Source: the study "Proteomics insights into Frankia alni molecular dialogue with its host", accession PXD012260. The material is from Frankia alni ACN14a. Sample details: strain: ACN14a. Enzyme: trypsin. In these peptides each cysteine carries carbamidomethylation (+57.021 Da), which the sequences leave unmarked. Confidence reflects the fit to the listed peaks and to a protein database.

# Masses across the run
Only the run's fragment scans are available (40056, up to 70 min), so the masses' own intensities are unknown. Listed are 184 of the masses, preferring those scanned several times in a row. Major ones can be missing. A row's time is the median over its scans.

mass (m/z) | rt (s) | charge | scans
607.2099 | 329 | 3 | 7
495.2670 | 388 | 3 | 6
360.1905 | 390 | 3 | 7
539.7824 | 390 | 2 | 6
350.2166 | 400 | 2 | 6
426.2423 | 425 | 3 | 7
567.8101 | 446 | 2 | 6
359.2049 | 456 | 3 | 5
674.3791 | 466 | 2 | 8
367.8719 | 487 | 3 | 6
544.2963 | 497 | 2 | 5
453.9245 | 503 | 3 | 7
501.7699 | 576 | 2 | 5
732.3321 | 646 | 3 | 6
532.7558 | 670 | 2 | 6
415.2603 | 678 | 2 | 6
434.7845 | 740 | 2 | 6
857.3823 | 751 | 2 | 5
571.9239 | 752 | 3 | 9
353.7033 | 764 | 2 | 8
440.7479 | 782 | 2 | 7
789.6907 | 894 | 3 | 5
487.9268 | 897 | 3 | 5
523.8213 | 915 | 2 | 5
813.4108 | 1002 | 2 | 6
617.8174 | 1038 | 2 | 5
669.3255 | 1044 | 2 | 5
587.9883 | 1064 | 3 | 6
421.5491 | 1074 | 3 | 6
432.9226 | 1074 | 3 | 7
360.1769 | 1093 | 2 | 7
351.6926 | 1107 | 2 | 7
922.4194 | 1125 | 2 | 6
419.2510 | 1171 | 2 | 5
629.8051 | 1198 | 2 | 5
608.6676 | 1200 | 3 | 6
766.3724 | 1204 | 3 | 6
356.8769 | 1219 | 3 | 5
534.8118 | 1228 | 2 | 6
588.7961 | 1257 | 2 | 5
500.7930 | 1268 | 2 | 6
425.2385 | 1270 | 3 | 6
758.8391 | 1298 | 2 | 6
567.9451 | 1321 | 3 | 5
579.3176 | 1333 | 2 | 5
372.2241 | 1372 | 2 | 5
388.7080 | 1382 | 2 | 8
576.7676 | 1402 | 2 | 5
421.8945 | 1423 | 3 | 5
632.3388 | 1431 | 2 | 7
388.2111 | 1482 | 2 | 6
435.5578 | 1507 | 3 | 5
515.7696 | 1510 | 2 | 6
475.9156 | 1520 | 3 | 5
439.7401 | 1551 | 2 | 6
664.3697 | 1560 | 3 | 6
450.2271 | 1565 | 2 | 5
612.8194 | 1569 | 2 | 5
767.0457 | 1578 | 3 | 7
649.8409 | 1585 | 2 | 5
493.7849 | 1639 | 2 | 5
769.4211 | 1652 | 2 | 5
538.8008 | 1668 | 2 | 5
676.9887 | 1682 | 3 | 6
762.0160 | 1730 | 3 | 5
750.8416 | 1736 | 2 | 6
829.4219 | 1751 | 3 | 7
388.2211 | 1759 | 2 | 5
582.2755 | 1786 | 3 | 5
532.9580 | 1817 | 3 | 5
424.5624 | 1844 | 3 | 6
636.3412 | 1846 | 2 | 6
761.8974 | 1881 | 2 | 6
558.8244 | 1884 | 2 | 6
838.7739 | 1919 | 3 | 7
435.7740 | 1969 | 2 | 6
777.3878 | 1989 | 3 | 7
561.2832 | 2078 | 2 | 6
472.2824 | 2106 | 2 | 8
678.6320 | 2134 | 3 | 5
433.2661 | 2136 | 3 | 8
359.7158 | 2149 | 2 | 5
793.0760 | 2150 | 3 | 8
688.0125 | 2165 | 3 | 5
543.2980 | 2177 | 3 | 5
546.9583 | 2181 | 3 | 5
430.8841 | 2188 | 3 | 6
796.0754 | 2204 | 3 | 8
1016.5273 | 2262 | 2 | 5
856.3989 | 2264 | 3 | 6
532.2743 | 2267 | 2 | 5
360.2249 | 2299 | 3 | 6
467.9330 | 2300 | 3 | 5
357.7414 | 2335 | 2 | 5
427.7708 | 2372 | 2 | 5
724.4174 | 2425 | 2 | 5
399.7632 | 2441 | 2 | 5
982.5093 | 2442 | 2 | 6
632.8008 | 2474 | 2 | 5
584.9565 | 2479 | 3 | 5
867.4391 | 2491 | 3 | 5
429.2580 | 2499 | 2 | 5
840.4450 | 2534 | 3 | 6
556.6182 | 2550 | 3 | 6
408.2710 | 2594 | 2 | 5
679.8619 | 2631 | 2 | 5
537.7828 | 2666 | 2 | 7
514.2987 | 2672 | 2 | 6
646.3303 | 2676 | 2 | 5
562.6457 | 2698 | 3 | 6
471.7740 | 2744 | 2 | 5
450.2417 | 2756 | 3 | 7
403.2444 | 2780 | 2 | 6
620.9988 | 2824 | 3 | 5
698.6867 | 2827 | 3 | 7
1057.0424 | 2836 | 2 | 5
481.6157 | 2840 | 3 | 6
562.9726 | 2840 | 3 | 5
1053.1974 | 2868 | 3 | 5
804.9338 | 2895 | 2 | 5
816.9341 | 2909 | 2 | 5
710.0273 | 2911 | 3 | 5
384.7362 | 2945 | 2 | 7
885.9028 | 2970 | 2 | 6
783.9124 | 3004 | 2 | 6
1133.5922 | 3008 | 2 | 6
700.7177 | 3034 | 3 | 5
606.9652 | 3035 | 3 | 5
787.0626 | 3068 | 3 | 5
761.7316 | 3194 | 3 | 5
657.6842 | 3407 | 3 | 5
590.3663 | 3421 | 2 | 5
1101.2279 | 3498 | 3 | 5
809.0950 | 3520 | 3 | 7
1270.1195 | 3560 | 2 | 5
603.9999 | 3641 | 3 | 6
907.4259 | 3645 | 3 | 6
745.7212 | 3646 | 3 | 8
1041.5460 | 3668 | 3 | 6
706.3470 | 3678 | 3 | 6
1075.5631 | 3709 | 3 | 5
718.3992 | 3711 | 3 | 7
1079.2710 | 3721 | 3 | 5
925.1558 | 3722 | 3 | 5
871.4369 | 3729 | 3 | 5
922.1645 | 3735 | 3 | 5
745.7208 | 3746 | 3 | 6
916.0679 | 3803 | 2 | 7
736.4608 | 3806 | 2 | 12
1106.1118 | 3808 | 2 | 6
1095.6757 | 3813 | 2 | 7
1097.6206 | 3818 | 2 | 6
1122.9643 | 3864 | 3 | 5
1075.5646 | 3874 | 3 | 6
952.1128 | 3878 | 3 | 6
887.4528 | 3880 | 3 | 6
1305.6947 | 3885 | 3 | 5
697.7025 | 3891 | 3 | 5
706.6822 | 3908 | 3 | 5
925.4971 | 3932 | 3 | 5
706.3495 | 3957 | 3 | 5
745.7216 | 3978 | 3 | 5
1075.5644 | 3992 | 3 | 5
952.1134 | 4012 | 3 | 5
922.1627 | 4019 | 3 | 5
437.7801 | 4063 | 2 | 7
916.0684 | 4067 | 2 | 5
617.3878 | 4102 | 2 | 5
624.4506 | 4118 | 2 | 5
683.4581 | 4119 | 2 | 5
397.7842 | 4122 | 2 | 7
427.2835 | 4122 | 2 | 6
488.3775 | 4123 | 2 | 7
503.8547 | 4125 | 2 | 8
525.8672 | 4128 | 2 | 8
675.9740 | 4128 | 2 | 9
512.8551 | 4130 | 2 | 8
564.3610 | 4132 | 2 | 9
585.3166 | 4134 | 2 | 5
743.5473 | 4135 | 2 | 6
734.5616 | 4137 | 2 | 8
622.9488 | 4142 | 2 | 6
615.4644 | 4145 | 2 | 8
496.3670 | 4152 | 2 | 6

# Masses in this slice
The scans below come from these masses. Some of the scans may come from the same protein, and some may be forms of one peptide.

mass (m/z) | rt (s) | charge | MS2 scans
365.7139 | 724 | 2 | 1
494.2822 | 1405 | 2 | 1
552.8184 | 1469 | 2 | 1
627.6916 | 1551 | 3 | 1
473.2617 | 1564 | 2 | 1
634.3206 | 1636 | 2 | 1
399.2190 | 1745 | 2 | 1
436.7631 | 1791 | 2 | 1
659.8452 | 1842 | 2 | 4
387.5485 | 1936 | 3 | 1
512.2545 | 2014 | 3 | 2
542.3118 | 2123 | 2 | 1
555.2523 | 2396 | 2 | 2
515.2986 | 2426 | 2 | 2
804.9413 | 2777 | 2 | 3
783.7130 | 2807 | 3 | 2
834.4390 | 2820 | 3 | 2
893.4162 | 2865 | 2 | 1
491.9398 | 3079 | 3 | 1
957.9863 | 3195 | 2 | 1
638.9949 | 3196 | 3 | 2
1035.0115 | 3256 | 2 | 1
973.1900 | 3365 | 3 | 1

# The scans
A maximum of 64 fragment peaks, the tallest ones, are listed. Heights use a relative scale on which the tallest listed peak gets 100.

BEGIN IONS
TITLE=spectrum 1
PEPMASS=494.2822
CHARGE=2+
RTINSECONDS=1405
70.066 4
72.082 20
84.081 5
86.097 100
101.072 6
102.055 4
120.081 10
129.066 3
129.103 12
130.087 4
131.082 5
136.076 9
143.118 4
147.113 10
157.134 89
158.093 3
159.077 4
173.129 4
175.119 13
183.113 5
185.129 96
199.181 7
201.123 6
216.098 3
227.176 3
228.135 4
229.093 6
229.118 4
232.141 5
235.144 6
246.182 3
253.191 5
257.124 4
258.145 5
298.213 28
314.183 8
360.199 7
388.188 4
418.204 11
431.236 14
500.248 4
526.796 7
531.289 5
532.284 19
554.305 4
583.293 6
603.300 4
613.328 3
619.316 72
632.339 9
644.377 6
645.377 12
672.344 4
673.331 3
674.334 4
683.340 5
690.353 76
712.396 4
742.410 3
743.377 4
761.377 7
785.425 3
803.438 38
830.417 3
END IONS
Plausible peptides:
- ALLASTAQGR	secure
Protein: Methyltransferase (FRAAL0399, Q0RTM4)
Interpreted peaks: imm. L/I 86.097 | b_2 185.129 | a_2 157.134 | y_7 690.353 | y_6 619.316 | y_8 803.438 | b_3 298.213 | y_5 532.284 | y_4 431.236 | y_1 175.119 | LL-CO internal 199.181 | y_3 360.199 | imm. Q 101.072 | AS-CO internal 131.082 | y_2 232.141 | y_7-H2O 672.344 | AQG internal 257.124 | AS internal 159.077 | y_8-H2O 785.425 | y_7-NH3 673.331 | y_1-NH3 158.093 | LL internal 227.176
Another precursor seems to contribute: GAVETLGADR (2+, m/z 494.76): b_2 129.066 | b_3 228.135 | y_4 418.204 | y_5 531.289 | y_6 632.339 | y_7 761.377

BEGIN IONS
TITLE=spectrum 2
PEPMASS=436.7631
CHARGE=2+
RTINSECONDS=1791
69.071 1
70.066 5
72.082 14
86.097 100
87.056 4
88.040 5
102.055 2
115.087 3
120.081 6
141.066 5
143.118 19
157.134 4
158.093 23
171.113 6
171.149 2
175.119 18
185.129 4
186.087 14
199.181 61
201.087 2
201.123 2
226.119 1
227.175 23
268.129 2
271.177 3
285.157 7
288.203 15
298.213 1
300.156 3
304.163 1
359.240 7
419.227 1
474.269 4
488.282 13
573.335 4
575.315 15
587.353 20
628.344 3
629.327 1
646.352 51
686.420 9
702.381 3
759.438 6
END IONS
Plausible peptides:
- ILASAELR	secure
Protein: Methyltransferase (FRAAL0399, Q0RTM4)
Interpreted peaks: imm. L/I 86.097 | a_2 199.181 | y_6 646.352 | b_2 227.175 | y_1-NH3 158.093 | y_1 175.119 | y_2 288.203 | y_5 575.315 | y_4 488.282 | y_7 759.438 | LA internal 185.129 | LA-CO internal 157.134 | y_2-NH3 271.177 | y_6-H2O 628.344 | AE internal 201.087 | imm. E 102.055 | b_3 298.213 | y_6-NH3 629.327
Another precursor seems to contribute: GIEVAVER (2+, m/z 436.75): b_2 171.113 | b_3 300.156 | y_2 304.163 | y_4 474.269 | y_5 573.335 | y_6 702.381

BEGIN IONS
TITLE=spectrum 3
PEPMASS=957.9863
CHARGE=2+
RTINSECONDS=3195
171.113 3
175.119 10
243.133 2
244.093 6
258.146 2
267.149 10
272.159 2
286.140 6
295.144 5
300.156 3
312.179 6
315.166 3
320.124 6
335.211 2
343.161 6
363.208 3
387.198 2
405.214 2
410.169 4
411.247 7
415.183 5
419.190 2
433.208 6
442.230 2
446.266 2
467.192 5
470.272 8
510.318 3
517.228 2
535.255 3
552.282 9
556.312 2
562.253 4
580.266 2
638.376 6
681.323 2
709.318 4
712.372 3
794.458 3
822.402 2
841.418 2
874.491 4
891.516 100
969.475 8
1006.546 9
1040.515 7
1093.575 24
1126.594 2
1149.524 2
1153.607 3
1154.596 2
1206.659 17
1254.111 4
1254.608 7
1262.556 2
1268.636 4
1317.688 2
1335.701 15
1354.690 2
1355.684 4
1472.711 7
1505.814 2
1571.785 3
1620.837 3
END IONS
Plausible peptides:
- FFDGLELSDPGVQVVHR	secure
Protein: Methyltransferase (FRAAL0399, Q0RTM4)
Interpreted peaks: y_8 891.516 | y_10 1093.575 | y_11 1206.659 | y_12 1335.701 | a_2 267.149 | y_1 175.119 | y_9 1006.546 | y_3 411.247 | DGL internal 286.140 | y_5 638.376 | y_2 312.179 | FDG internal 320.124 | FDGL internal 433.208 | b_2 295.144 | DGLE internal 415.183 | b_4 467.192 | b_6 709.318 | y_8-NH3 874.491 | b_3 410.169 | GL internal 171.113 | y_15 1620.837 | GLE internal 300.156 | y_7 794.458 | y_4 510.318 | a_6 681.323 | LE internal 243.133 | y_12-H2O 1317.688 | b_7 822.402 | y_14 1505.814 | y_8++ 446.266

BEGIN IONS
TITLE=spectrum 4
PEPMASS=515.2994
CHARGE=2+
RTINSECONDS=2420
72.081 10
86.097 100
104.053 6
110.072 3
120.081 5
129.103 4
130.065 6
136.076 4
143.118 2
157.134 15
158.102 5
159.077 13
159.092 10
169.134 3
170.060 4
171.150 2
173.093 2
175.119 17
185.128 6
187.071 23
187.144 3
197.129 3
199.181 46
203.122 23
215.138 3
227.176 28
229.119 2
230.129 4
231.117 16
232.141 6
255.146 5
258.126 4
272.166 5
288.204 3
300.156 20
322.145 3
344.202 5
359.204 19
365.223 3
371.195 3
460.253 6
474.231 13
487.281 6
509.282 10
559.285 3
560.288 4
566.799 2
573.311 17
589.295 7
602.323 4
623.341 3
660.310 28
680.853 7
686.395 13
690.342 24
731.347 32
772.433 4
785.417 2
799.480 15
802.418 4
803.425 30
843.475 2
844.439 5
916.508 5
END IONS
Plausible peptides:
- ILLTEVEGR	secure
Protein: Ion-transporting ATPase (FRAAL6550, Q0RBL1)
Interpreted peaks: imm. L/I 86.097 | a_2 199.181 | y_7 803.425 | b_2 227.176 | y_6 690.342 | EG internal 187.071 | y_1 175.119 | EG-CO internal 159.077 | imm. V 72.081 | y_5 589.295 | y_4 460.253 | y_2 232.141 | y_8 916.508 | LT internal 215.138 | LT-H2O internal 197.129 | LT-CO internal 187.144 | EV internal 229.119 | y_7-H2O 785.417
Another precursor seems to contribute: MVLLGQVNR (2+, m/z 515.30): b_2 231.117 | b_3 344.202 | y_5 573.311 | y_6 686.395 | y_7 799.480

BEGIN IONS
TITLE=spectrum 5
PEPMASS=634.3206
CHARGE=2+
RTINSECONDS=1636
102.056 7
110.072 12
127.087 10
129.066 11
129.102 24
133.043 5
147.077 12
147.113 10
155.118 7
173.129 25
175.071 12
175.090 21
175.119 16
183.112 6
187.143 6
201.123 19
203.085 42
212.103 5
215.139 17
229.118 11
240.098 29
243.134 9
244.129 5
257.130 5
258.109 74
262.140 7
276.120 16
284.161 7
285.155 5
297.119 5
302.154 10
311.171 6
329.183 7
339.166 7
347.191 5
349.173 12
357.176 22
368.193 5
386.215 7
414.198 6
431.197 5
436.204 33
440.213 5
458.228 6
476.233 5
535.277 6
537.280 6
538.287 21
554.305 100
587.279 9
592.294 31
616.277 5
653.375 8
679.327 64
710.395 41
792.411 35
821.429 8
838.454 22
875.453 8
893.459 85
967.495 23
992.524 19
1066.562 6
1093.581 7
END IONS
Plausible peptides:
- SSTVTLSGVSSDK	secure
Protein: Uncharacterized protein (FRAAL6191, Q0RCL0)
Interpreted peaks: y_9 893.459 | b_3-H2O 258.109 | y_7 679.327 | y_8 792.411 | y_4 436.204 | y_6 592.294 | TV-CO internal 173.129 | y_1-H2O 129.102 | b_4-H2O 357.176 | y_11-H2O++ 538.287 | TV internal 201.123 | y_10 992.524 | TL internal 215.139 | b_3 276.120 | a_2 147.077 | b_2 175.071 | y_3 349.173 | y_1 147.113 | y_9-H2O 875.453 | y_2 262.140 | y_11 1093.581 | y_5 535.277 | TV-H2O internal 183.112 | b_5-H2O 458.228 | TL-CO internal 187.143 | y_2-H2O 244.129 | b_5 476.233
Another precursor seems to contribute: AMVEQGVPAGPGR (2+, m/z 634.82): y_1 175.119 | b_2 203.085 | b_3 302.154 | y_4 386.215 | b_4 431.197 | y_6 554.305 | b_6 616.277 | y_7 653.375 | y_8 710.395 | y_9 838.454 | y_10 967.495 | y_11 1066.562

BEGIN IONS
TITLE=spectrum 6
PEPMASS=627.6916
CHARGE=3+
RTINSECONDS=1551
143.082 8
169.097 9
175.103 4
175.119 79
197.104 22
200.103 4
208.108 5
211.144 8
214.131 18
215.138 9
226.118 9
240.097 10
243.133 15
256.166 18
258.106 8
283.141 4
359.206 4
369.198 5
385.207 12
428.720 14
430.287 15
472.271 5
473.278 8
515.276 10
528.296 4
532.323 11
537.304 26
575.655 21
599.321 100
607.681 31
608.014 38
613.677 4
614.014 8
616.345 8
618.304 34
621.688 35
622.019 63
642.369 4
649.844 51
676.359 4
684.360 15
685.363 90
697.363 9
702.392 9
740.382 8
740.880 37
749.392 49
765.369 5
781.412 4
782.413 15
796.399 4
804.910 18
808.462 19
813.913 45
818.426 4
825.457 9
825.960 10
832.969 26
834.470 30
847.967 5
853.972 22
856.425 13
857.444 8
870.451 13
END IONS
Plausible peptides:
- GRPAVVVEVRPGGEFRR	uncertain
Protein: Uncharacterized protein (FRAAL6760, Q0RB05), if the peptide is right
Interpreted peaks: y_1 175.119 | prec-NH3+++ 622.019 | prec-H2O+++ 621.688 | y_15++ 834.470 | y_9++ 537.304 | b_2-NH3 197.104 | b_16++ 853.972 | b_8 808.462 | b_2 214.131 | b_10++ 532.323 | y_15-NH3++ 825.960 | b_14++ 702.392 | y_7 818.426 | y_9-H2O++ 528.296
Another precursor seems to contribute: AALEQATPAGSATAPDVRR (3+, m/z 628.00): b_2 143.082 | b_3 256.166 | b_4 385.207 | y_3 430.287 | y_5 642.369

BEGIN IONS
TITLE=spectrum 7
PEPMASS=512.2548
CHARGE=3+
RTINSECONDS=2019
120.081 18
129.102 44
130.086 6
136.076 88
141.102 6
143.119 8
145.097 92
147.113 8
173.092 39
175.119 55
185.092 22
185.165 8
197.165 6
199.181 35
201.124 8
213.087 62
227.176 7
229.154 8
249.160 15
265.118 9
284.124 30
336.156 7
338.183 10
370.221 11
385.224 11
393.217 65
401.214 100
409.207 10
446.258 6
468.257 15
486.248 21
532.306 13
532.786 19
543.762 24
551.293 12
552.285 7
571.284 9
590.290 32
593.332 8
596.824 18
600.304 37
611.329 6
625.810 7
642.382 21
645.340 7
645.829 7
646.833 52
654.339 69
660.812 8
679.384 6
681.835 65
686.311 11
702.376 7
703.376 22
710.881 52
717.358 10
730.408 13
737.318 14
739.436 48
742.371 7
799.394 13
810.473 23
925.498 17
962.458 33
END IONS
Plausible peptides:
- TAYLDADIRDPER	uncertain
- TAYLDADLRDPER	uncertain
Protein: Methyltransferase (FRAAL0399, Q0RTM4)
Interpreted peaks (first sequence): y_3 401.214 | a_2 145.097 | imm. Y 136.076 | y_11++ 681.835 | y_6++ 393.217 | DP internal 213.087 | y_1 175.119 | b_2 173.092 | y_10++ 600.304 | y_9++ 543.762 | DP-CO internal 185.092 | y_8++ 486.248 | y_12++ 717.358 | b_3 336.156

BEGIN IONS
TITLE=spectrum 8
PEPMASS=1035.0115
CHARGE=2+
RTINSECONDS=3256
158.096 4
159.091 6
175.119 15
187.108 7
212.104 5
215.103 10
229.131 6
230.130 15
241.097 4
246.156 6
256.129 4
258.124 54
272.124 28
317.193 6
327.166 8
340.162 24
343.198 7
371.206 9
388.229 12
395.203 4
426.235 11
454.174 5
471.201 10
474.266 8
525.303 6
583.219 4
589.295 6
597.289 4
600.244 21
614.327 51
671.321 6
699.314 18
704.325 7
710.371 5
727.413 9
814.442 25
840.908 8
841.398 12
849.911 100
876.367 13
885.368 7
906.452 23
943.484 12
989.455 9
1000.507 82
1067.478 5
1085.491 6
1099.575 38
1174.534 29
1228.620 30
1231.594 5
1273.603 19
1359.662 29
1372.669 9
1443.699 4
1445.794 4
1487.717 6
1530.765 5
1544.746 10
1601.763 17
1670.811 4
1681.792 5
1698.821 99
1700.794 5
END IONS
Plausible peptides:
- WALPGGQMEVGESLPEAAAR	secure
Protein: MutT-like protein (FRAAL4301, Q0RHT0)
Interpreted peaks: y_17++ 849.911 | y_17 1698.821 | y_10 1000.507 | b_2 258.124 | y_6 614.327 | y_11 1099.575 | y_12 1228.620 | y_13 1359.662 | EAA internal 272.124 | y_8 814.442 | PGGQ internal 340.162 | y_18++ 906.452 | PGGQME internal 600.244 | y_16 1601.763 | y_1 175.119 | a_2 230.130 | y_4 388.229 | y_9 943.484 | b_8 841.398 | PGGQM internal 471.201 | y_15 1544.746 | y_7 727.413 | b_3 371.206 | y_17-H2O++ 840.908 | y_3 317.193 | imm. W 159.091 | y_2-NH3 229.131 | y_14 1487.717 | y_2 246.156 | PGG internal 212.104 | b_16 1681.792

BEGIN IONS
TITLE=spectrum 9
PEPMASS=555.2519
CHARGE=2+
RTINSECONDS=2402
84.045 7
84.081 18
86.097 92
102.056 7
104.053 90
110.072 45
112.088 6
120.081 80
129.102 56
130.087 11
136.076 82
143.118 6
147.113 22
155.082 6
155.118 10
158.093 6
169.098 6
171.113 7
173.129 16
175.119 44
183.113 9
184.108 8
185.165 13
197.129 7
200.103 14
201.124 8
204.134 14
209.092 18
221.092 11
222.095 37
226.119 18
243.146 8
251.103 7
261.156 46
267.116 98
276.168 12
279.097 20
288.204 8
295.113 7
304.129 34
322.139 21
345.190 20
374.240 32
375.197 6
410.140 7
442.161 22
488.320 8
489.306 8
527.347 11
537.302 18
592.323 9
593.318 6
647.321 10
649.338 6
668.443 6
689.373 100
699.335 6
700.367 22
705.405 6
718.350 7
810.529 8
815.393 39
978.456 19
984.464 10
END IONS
Plausible peptides:
- MYDYYLGGK	secure
Protein: Methyltransferase (FRAAL0399, Q0RTM4)
Interpreted peaks: a_2 267.116 | imm. L/I 86.097 | imm. M 104.053 | imm. Y 136.076 | y_1-H2O 129.102 | y_3 261.156 | y_7 815.393 | y_4 374.240 | y_1 147.113 | y_6 700.367 | YDY internal 442.161 | YD internal 279.097 | y_8 978.456 | imm. K-NH3 84.081 | y_5 537.302 | y_2 204.134 | y_1-NH3 130.087 | y_3-H2O 243.146 | LG internal 171.113 | b_2 295.113 | b_3 410.140 | YD-CO internal 251.103 | LG-CO internal 143.118

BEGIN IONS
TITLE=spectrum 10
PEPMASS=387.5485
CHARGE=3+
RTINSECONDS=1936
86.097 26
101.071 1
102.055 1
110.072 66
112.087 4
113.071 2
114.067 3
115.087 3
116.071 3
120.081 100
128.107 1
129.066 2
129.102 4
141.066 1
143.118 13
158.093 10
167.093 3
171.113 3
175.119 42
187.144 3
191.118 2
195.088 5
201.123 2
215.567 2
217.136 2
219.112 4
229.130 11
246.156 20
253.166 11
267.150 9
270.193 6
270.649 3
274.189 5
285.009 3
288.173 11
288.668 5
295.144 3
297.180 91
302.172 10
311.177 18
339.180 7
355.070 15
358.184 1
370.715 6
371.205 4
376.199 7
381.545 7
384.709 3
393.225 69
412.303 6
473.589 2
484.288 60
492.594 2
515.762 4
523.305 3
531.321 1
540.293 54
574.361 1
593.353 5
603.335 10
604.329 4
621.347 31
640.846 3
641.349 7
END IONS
Plausible peptides:
- LRVDHFFAR	secure
Protein: MutT-like protein (FRAAL4301, Q0RHT0)
Interpreted peaks: imm. F 120.081 | y_3 393.225 | imm. H 110.072 | b_4 484.288 | y_4 540.293 | y_1 175.119 | b_5 621.347 | imm. L/I 86.097 | y_2 246.156 | b_5++ 311.177 | y_2-NH3 229.130 | b_2-NH3 253.166 | b_5-H2O 603.335 | b_5-H2O++ 302.172 | y_1-NH3 158.093 | FF-CO internal 267.150 | prec-H2O+++ 381.545 | y_5++ 339.180 | y_3-NH3 376.199 | b_2 270.193 | a_5 593.353 | FA internal 219.112 | y_8-NH3++ 515.762 | imm. R-NH3 112.087 | RVD internal 371.205 | b_6++ 384.709 | y_4++ 270.649 | FF internal 295.144 | FA-CO internal 191.118

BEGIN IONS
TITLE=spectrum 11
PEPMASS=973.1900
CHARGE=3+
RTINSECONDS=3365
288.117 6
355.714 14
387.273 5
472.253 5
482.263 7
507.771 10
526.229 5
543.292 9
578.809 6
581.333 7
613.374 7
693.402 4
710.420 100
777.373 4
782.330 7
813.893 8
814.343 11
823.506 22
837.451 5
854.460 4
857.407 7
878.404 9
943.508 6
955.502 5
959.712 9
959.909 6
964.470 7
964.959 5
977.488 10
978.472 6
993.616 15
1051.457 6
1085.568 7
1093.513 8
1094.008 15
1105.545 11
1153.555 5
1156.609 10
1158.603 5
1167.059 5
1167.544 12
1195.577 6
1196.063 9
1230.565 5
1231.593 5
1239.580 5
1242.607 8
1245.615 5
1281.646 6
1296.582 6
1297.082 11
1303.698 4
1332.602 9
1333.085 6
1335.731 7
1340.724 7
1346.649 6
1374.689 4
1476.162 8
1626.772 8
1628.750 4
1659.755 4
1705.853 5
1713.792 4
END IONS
Plausible peptides:
- ALAFTGHGVTGSLGAAGLGQSNAIAIVFTKS as its M+1 isotope	uncertain
Protein: Uncharacterized protein (FRAAL6191, Q0RCL0), if the peptide is right
Interpreted peaks: b_6-H2O 543.292 | y_4 482.263 | y_13 1335.731 | y_5 581.333 | b_10 955.502 | b_9 854.460

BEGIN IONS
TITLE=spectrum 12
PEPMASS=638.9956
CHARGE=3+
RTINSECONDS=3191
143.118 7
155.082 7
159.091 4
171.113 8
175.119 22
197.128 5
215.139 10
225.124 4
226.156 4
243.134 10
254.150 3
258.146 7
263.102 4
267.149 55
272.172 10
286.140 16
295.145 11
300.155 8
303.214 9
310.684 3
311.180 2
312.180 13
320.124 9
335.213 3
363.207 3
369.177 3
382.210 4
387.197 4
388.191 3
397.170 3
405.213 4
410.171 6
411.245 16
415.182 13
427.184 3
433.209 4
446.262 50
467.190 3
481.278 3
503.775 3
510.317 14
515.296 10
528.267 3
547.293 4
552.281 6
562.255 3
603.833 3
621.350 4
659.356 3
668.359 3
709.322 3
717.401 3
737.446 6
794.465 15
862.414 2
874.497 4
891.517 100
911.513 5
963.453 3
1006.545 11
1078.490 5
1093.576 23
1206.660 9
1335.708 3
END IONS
The same neutral mass as scan 3, at another charge and at about the same time. Recurring here: that scan's y_4, y_7, y_8, y_8++, y_9, y_10, y_11 and y_12.
Plausible peptides:
- FFDGLELSDPGVQVVHR	secure
Protein: Methyltransferase (FRAAL0399, Q0RTM4)
Interpreted peaks: y_8 891.517 | a_2 267.149 | y_8++ 446.262 | y_10 1093.576 | y_1 175.119 | DGL internal 286.140 | y_3 411.245 | y_7 794.465 | y_4 510.317 | y_2 312.180 | DGLE internal 415.182 | b_2 295.145 | y_9 1006.545 | LE-CO internal 215.139 | LE internal 243.134 | FDG internal 320.124 | y_11 1206.660 | GL internal 171.113 | GLE internal 300.155 | GL-CO internal 143.118 | PG internal 155.082 | b_3 410.171 | y_6 737.446 | y_5-NH3 621.350 | LE-H2O internal 225.124 | PGVQ internal 382.210 | y_8-NH3 874.497 | y_10++ 547.293 | FDGL internal 433.209 | FD internal 263.102 | y_9++ 503.775 | PGV internal 254.150 | y_12-H2O++ 659.356 | y_12 1335.708 | b_4 467.190 | PGVQV internal 481.278 | y_12++ 668.359 | b_6 709.322 | y_11++ 603.833 | DPGV internal 369.177 | b_16-NH3++ 862.414 | y_5-NH3++ 311.180

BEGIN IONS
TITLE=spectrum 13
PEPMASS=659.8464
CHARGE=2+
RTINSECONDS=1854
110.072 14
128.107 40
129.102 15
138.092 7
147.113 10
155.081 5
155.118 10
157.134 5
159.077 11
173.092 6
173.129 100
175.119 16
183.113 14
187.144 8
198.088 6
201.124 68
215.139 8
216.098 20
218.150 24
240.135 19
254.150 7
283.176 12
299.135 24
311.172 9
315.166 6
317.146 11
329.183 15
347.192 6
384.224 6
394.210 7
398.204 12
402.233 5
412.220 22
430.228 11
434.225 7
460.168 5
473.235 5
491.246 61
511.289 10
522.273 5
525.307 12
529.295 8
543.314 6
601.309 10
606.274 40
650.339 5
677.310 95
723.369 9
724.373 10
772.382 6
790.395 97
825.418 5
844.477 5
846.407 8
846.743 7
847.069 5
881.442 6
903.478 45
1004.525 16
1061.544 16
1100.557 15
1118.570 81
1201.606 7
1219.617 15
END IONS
Plausible peptides:
- VTGGTLLADGSEAK	secure
Protein: MutT-like protein (FRAAL4301, Q0RHT0)
Interpreted peaks: a_2 173.129 | y_8 790.395 | y_7 677.310 | y_12 1118.570 | b_2 201.124 | y_5 491.246 | y_9 903.478 | y_6 606.274 | y_2 218.150 | TGG internal 216.098 | b_3-H2O 240.135 | y_10 1004.525 | y_11 1061.544 | y_13 1219.617 | y_3-H2O 329.183 | y_12-H2O 1100.557 | y_1-H2O 129.102 | b_2-H2O 183.113 | b_5-H2O 398.204 | TG internal 159.077 | TGGT internal 317.146 | y_1 147.113 | y_13-H2O++ 601.309 | b_6-H2O 511.289 | TL internal 215.139 | TL-CO internal 187.144 | b_6 529.295 | y_4 434.225 | y_13-H2O 1201.606 | b_4 315.166 | y_3 347.192 | y_8-H2O 772.382 | TGG-H2O internal 198.088 | y_11-H2O++ 522.273 | y_5-H2O 473.235

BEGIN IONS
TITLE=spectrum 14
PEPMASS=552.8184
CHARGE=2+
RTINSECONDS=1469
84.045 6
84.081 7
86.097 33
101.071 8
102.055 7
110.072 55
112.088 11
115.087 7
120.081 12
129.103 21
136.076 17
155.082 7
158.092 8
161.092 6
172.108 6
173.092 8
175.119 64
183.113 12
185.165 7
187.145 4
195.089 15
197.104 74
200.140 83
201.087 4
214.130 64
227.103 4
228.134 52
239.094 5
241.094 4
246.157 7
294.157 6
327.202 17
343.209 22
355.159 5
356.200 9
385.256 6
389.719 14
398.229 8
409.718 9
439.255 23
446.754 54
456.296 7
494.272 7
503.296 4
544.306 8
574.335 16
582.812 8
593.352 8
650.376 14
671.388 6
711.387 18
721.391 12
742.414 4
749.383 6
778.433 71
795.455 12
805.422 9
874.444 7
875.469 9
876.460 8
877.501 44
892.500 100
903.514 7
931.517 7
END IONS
Plausible peptides:
- NLVGAGHLPAR	secure
Protein: Pyridine nucleotide-disulfide oxidoreductase domain-containing protein 2 (FRAAL3901, Q0RIX1)
Interpreted peaks: a_2 200.140 | y_8 778.433 | y_1 175.119 | imm. H 110.072 | b_2 228.134 | y_9 877.501 | imm. L/I 86.097 | y_9++ 439.255 | y_3 343.209 | b_3 327.202 | y_8++ 389.719 | y_6 650.376 | imm. R-NH3 112.088 | y_1-NH3 158.092 | prec-NH3++ 544.306 | y_5 593.352 | b_6-H2O 494.272 | y_2 246.157 | y_4 456.296
Another precursor seems to contribute: HGVVTPEQVHASLQR (3+, m/z 553.30): b_2 195.089 | b_3 294.157 | y_4 503.296 | y_5 574.335 | y_6 711.387

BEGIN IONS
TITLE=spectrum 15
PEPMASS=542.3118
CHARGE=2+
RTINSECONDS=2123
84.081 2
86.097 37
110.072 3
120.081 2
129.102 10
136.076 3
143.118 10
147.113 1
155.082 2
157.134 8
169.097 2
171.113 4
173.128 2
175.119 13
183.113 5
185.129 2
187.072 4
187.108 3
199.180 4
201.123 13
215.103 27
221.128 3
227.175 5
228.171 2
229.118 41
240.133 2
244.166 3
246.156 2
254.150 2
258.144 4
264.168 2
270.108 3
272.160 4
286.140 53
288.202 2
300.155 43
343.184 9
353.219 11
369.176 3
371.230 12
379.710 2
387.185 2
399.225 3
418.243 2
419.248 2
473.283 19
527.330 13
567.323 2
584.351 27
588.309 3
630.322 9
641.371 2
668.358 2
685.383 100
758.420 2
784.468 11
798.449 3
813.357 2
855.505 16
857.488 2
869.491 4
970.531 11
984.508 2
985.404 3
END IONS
Plausible peptides:
- IDAVTGPAALR	secure
Protein: Uncharacterized protein (FRAAL6191, Q0RCL0)
Interpreted peaks: b_3 300.155 | b_2 229.118 | imm. L/I 86.097 | y_6 584.351 | y_9 855.505 | y_1 175.119 | a_2 201.123 | y_5 527.330 | a_4 371.230 | PAAL internal 353.219 | y_8 784.468 | y_10 970.531 | a_3 272.160 | VTG internal 258.144 | b_4 399.225 | y_2 288.202 | PAA internal 240.133 | y_5++ 264.168 | y_9-H2O++ 419.248 | y_6-NH3 567.323 | DAVT internal 387.185
Another precursor seems to contribute: VDAIPDGGLAR (2+, m/z 542.29): b_2 215.103 | y_2 246.156 | b_3 286.140 | y_5 473.283 | y_6 588.309 | y_8 798.449 | y_10 984.508

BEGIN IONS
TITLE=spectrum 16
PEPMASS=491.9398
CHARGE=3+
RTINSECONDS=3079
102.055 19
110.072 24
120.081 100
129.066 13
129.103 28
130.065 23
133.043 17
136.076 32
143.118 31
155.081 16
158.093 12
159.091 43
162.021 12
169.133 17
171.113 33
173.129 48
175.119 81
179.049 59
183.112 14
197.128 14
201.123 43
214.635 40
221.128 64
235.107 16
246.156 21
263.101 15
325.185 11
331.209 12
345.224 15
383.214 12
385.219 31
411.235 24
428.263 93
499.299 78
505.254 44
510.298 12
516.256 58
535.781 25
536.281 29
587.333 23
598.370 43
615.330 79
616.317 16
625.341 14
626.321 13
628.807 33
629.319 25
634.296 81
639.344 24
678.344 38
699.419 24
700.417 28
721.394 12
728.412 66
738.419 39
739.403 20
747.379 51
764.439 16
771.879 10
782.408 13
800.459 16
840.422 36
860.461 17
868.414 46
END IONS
Plausible peptides:
- IGAVDFATTVAPGVR	secure
Protein: Ion-transporting ATPase (FRAAL6550, Q0RBL1)
Interpreted peaks: imm. F 120.081 | y_4 428.263 | y_1 175.119 | y_5 499.299 | y_6 598.370 | y_4++ 214.635 | b_2 171.113 | a_2 143.118 | y_4-NH3 411.235 | y_7 699.419 | y_8 800.459 | y_1-NH3 158.093 | y_3 331.209 | VAPG internal 325.185
Another precursor seems to contribute: RLDMVLIECVAR (3+, m/z 492.27): y_2 246.156 | y_3 345.224 | b_3 385.219 | y_4 505.254 | b_5 615.330 | y_5 634.296 | b_6 728.412 | y_6 747.379 | y_7 860.461

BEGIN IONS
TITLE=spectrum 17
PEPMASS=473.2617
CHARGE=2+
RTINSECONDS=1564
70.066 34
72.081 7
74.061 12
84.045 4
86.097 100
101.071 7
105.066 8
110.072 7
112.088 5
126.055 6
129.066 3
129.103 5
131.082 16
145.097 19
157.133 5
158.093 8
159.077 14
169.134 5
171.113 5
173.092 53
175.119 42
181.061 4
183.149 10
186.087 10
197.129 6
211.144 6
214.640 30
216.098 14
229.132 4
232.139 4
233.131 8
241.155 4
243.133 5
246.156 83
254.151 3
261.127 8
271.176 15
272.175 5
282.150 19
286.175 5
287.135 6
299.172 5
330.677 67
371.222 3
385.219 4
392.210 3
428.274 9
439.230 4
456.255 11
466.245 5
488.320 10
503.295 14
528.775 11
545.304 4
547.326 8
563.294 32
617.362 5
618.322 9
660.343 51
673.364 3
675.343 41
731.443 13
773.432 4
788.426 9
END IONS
Plausible peptides:
- TALPPAGYR	secure
Protein: Uncharacterized protein (FRAAL6191, Q0RCL0)
Interpreted peaks: imm. L/I 86.097 | y_6++ 330.677 | b_2 173.092 | y_6 660.343 | y_1 175.119 | imm. P 70.066 | y_5 563.294 | y_5++ 282.150 | a_2 145.097 | a_1 74.061 | LP-CO internal 183.149 | y_1-NH3 158.093 | AG-CO internal 101.071 | LP internal 211.144 | imm. R-NH3 112.088 | b_3 286.175 | y_4 466.245 | y_7 773.432 | AG internal 129.066
Another precursor seems to contribute: SAIGDSALGR (2+, m/z 473.75): b_2 159.077 | y_2 232.139 | y_5 503.295 | y_6 618.322 | y_7 675.343 | y_8 788.426

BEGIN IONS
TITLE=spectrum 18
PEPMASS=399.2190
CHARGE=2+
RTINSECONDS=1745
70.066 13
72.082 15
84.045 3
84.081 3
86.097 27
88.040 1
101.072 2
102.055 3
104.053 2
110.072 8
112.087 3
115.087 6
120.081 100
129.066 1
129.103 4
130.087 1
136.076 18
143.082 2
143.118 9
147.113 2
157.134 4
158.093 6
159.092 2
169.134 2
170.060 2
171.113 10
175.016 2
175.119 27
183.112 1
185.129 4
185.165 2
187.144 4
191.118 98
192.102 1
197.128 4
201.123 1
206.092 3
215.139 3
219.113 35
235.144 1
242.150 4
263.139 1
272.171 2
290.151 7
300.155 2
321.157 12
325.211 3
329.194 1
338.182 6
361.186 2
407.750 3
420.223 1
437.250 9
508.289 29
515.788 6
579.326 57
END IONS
Plausible peptides:
- AFAAVYR	secure
Protein: Uncharacterized protein (FRAAL6760, Q0RB05)
Interpreted peaks: imm. F 120.081 | a_2 191.118 | y_5 579.326 | b_2 219.113 | y_4 508.289 | y_1 175.119 | imm. Y 136.076 | imm. V 72.082 | y_2-NH3 321.157 | AV internal 171.113 | y_3 437.250 | AV-CO internal 143.118 | b_3 290.151 | AA-CO internal 115.087 | y_2 338.182 | y_1-NH3 158.093 | AAV internal 242.150 | imm. R-NH3 112.087 | AA internal 143.082 | b_4 361.186 | y_3-NH3 420.223 | VY internal 263.139 | VY-CO internal 235.144

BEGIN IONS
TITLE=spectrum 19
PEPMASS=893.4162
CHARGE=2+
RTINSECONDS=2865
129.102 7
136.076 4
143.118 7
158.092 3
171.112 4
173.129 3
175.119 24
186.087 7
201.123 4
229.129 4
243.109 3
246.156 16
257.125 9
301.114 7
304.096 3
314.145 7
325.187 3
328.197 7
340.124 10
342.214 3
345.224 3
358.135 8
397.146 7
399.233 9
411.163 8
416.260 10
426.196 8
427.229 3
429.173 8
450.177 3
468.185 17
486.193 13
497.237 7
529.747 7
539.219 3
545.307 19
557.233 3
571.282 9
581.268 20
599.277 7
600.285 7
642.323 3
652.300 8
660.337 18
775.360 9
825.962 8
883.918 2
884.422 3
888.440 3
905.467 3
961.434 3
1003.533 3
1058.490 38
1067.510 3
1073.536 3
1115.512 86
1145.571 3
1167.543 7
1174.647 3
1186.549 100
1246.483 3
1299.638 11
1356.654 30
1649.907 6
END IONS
Plausible peptides:
- GDAGGAGIAGPWDDEAVAR as its M+1 isotope	secure
Protein: Pyridine nucleotide-disulfide oxidoreductase domain-containing protein 2 (FRAAL3901, Q0RIX1)
Interpreted peaks: y_11 1186.549 | y_10 1115.512 | y_9 1058.490 | y_13 1356.654 | y_1 175.119 | b_8-H2O 581.268 | y_5 545.307 | y_6 660.337 | b_7-H2O 468.185 | y_2 246.156 | b_7 486.193 | y_12 1299.638 | b_5-H2O 340.124 | y_4 416.260 | a_8 571.282 | AGGA internal 257.125 | y_4-NH3 399.233 | y_7 775.360 | b_5 358.135 | b_6-H2O 411.163 | b_9-H2O 652.300 | b_6 429.173 | y_9++ 529.747 | AGG internal 186.087 | b_4 301.114 | b_8 M+1 600.285 | GI-CO internal 143.118 | y_3-NH3 328.197 | b_8 599.277 | GI internal 171.112 | y_2-NH3 229.129 | GGAG internal 243.109 | y_3 345.224 | y_8 961.434 | prec-H2O++ M+1 884.422 | y_1-NH3 158.092 | y_6-H2O 642.323 | prec-H2O++ 883.918

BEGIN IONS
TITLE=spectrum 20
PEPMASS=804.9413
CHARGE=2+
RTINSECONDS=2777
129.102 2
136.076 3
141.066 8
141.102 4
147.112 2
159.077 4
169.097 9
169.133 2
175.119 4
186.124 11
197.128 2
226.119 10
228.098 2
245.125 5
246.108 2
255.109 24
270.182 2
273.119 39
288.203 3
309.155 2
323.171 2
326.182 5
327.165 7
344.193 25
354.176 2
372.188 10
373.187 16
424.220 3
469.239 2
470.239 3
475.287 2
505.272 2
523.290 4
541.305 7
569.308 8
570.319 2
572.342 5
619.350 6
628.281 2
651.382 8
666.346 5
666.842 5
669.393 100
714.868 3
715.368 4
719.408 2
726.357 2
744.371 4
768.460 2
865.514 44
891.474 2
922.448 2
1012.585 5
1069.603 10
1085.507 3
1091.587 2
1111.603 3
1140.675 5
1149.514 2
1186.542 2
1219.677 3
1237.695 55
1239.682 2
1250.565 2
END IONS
Plausible peptides:
- GTNVPAGFPVPPGATVK	secure
Protein: Uncharacterized protein (FRAAL6191, Q0RCL0)
Interpreted peaks: y_7 669.393 | y_13 1237.695 | y_9 865.514 | b_3 273.119 | a_4 344.193 | b_3-H2O 255.109 | PAGF internal 373.187 | b_4 372.188 | y_11 1069.603 | PAG internal 226.119 | PA internal 169.097 | y_7-H2O 651.382 | PAGFPV internal 569.308 | b_2-H2O 141.066 | PGAT internal 327.165 | y_13++ 619.350 | y_6 572.342 | y_10 1012.585 | a_3 245.125 | b_8 744.371 | PPGATV internal 523.290 | b_2 159.077 | PA-CO internal 141.102 | PAGFP internal 470.239 | PPGAT internal 424.220 | y_13-H2O 1219.677 | VP internal 197.128 | b_8-H2O 726.357 | PPGA internal 323.171 | y_1 147.112 | y_5 475.287 | b_4-H2O 354.176 | y_1-H2O 129.102 | y_8 768.460 | VP-CO internal 169.133 | b_5 469.239

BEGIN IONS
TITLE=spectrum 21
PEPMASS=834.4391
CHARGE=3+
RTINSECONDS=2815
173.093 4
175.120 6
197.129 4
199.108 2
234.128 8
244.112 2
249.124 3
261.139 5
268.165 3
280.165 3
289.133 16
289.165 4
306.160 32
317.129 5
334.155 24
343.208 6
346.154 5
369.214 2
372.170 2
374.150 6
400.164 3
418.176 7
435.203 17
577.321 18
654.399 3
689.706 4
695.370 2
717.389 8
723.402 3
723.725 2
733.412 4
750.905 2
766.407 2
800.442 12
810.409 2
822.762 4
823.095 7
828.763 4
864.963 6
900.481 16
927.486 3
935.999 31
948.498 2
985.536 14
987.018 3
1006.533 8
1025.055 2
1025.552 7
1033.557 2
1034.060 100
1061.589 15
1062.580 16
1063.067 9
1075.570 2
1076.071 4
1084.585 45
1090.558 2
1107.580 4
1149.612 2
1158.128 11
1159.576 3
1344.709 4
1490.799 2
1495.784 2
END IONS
Plausible peptides:
- WFTPVAAEVRPADLNTGVPHPAR	secure
Protein: Methyltransferase (FRAAL0399, Q0RTM4)
Interpreted peaks: y_20++ 1034.060 | y_21++ 1084.585 | a_2 306.160 | y_18++ 935.999 | b_2 334.155 | y_5 577.321 | b_3 435.203 | y_17++ 900.481 | y_10 1061.589 | y_19++ 985.536 | y_15++ 800.442 | y_22++ 1158.128 | y_20-NH3++ 1025.552 | y_3 343.208 | y_1 175.120 | y_16++ 864.963 | y_13 1344.709 | PV internal 197.129 | y_7 733.412 | y_20+++ 689.706 | y_21-NH3++ 1076.071 | y_5++ 289.165 | prec-NH3+++ 828.763 | PVA internal 268.165 | FT internal 249.124 | y_18-NH3++ 927.486 | y_11-NH3 1159.576 | y_21-H2O++ 1075.570 | y_20-H2O++ 1025.055 | y_9 948.498 | TP internal 199.108 | y_14++ 750.905 | y_22-NH3++ 1149.612 | TPVA internal 369.214

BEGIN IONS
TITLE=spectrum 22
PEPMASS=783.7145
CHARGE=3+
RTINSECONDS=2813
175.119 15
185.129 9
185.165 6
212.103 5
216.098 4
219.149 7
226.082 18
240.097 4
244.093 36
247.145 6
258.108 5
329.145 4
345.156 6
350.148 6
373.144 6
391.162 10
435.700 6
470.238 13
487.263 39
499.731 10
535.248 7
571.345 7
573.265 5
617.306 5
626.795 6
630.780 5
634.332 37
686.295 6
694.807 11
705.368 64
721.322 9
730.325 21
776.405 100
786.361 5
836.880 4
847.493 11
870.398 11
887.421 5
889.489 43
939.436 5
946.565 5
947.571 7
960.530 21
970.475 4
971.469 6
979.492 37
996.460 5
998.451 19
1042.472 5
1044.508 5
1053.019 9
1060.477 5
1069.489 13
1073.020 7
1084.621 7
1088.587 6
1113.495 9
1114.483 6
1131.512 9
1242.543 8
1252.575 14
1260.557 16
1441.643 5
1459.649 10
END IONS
Plausible peptides:
- ENFPADRETAEQAIAAFPNTR as its M+1 isotope	secure
Protein: Methyltransferase (FRAAL0399, Q0RTM4)
Interpreted peaks: y_7 776.405 | y_6 705.368 | y_8 889.489 | y_4 487.263 | y_5 634.332 | y_18++ 979.492 | b_2 244.093 | b_13++ 730.325 | y_9 960.530 | b_2-H2O 226.082 | b_11 1260.557 | y_1 175.119 | y_4-NH3 470.238 | b_12++ 694.807 | b_13 1459.649 | b_3 391.162 | b_10-H2O 1113.495 | b_10 1131.512 | b_13-H2O++ 721.322 | y_19++ 1053.019 | AI internal 185.129 | b_11-H2O 1242.543 | y_10 1088.587 | b_10-NH3 1114.483 | b_12-NH3++ 686.295 | y_19-NH3++ 1044.508 | b_13-H2O 1441.643 | y_5-NH3 617.306 | b_11++ 630.780 | EQ internal 258.108 | b_9 1060.477 | PN internal 212.103 | EQ-H2O internal 240.097 | AEQ internal 329.145 | a_2 216.098

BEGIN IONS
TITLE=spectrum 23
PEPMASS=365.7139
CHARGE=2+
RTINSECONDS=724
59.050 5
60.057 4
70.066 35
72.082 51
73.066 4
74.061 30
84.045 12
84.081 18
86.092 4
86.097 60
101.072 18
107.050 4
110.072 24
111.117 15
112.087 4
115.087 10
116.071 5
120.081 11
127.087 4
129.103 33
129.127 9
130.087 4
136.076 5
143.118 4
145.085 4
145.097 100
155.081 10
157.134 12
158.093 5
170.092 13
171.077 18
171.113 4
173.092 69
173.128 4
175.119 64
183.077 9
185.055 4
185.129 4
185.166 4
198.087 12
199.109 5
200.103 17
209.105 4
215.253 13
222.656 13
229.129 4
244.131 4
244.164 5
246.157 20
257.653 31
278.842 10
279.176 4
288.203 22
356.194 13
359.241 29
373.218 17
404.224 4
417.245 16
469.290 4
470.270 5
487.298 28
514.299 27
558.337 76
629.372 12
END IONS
Plausible peptides:
- TAAQLAR	secure
Protein: Pyridine nucleotide-disulfide oxidoreductase domain-containing protein 2 (FRAAL3901, Q0RIX1)
Interpreted peaks: a_2 145.097 | y_5 558.337 | b_2 173.092 | y_1 175.119 | imm. L/I 86.097 | a_1 74.061 | y_3 359.241 | y_4 487.298 | y_2 246.157 | imm. Q 101.072 | AQ internal 200.103 | y_6 629.372 | imm. Q-NH3 84.045 | LA-CO internal 157.134 | b_2-H2O 155.081 | y_1-NH3 158.093 | y_4-NH3 470.270 | y_2-NH3 229.129 | LA internal 185.129 | imm. R-NH3 112.087 | b_3 244.131 | y_4-H2O 469.290

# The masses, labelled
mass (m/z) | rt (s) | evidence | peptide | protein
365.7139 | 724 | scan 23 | TAAQLAR | Pyridine nucleotide-disulfide oxidoreductase domain-containing protein 2 (Q0RIX1)
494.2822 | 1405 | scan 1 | ALLASTAQGR | Methyltransferase (Q0RTM4)
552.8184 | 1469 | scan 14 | NLVGAGHLPAR | Pyridine nucleotide-disulfide oxidoreductase domain-containing protein 2 (Q0RIX1)
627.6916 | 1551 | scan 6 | GRPAVVVEVRPGGEFRR (uncertain) | Uncharacterized protein (Q0RB05), if the peptide is right
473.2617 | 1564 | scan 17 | TALPPAGYR | Uncharacterized protein (Q0RCL0)
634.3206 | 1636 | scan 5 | SSTVTLSGVSSDK | Uncharacterized protein (Q0RCL0)
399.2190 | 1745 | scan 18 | AFAAVYR | Uncharacterized protein (Q0RB05)
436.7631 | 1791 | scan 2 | ILASAELR | Methyltransferase (Q0RTM4)
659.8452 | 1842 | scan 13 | VTGGTLLADGSEAK | MutT-like protein (Q0RHT0)
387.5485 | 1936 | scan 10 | LRVDHFFAR | MutT-like protein (Q0RHT0)
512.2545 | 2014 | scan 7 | TAYLDADIRDPER (I or L uncertain) | Methyltransferase (Q0RTM4)
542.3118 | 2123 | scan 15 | IDAVTGPAALR | Uncharacterized protein (Q0RCL0)
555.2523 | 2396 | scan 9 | MYDYYLGGK | Methyltransferase (Q0RTM4)
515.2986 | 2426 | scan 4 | ILLTEVEGR | Ion-transporting ATPase (Q0RBL1)
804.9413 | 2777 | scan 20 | GTNVPAGFPVPPGATVK | Uncharacterized protein (Q0RCL0)
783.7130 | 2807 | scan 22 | ENFPADRETAEQAIAAFPNTR as its M+1 isotope | Methyltransferase (Q0RTM4)
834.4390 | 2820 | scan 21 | WFTPVAAEVRPADLNTGVPHPAR | Methyltransferase (Q0RTM4)
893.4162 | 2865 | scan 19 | GDAGGAGIAGPWDDEAVAR as its M+1 isotope | Pyridine nucleotide-disulfide oxidoreductase domain-containing protein 2 (Q0RIX1)
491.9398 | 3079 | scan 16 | IGAVDFATTVAPGVR | Ion-transporting ATPase (Q0RBL1)
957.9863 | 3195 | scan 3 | FFDGLELSDPGVQVVHR | Methyltransferase (Q0RTM4)
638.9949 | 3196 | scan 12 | FFDGLELSDPGVQVVHR | Methyltransferase (Q0RTM4)
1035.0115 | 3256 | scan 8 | WALPGGQMEVGESLPEAAAR | MutT-like protein (Q0RHT0)
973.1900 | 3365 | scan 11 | ALAFTGHGVTGSLGAAGLGQSNAIAIVFTKS as its M+1 isotope (uncertain) | Uncharacterized protein (Q0RCL0), if the peptide is right

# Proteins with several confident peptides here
- Scans 1, 2, 3, 7, 9, 12, 21 and 22: 7 peptides of Methyltransferase (FRAAL0399, Q0RTM4). These scans cover residues 26-78, 145-175 and 256-272 of its 297 residues.
- Scans 4 and 16: 2 peptides of Ion-transporting ATPase (FRAAL6550, Q0RBL1). These scans cover residues 64-72 and 131-145 of its 355 residues.
- Scans 5, 15, 17 and 20: 4 peptides of Uncharacterized protein (FRAAL6191, Q0RCL0). These scans cover residues 93-120, 128-140 and 147-155 of its 198 residues. Scan 11 may belong here too.
- Scans 8, 10 and 13: 3 peptides of MutT-like protein (FRAAL4301, Q0RHT0). These scans cover residues 44-63, 108-121 and 142-150 of its 157 residues.
- Scans 14, 19 and 23: 3 peptides of Pyridine nucleotide-disulfide oxidoreductase domain-containing protein 2 (FRAAL3901, Q0RIX1). These scans cover residues 292-302, 352-358 and 399-417 of its 584 residues.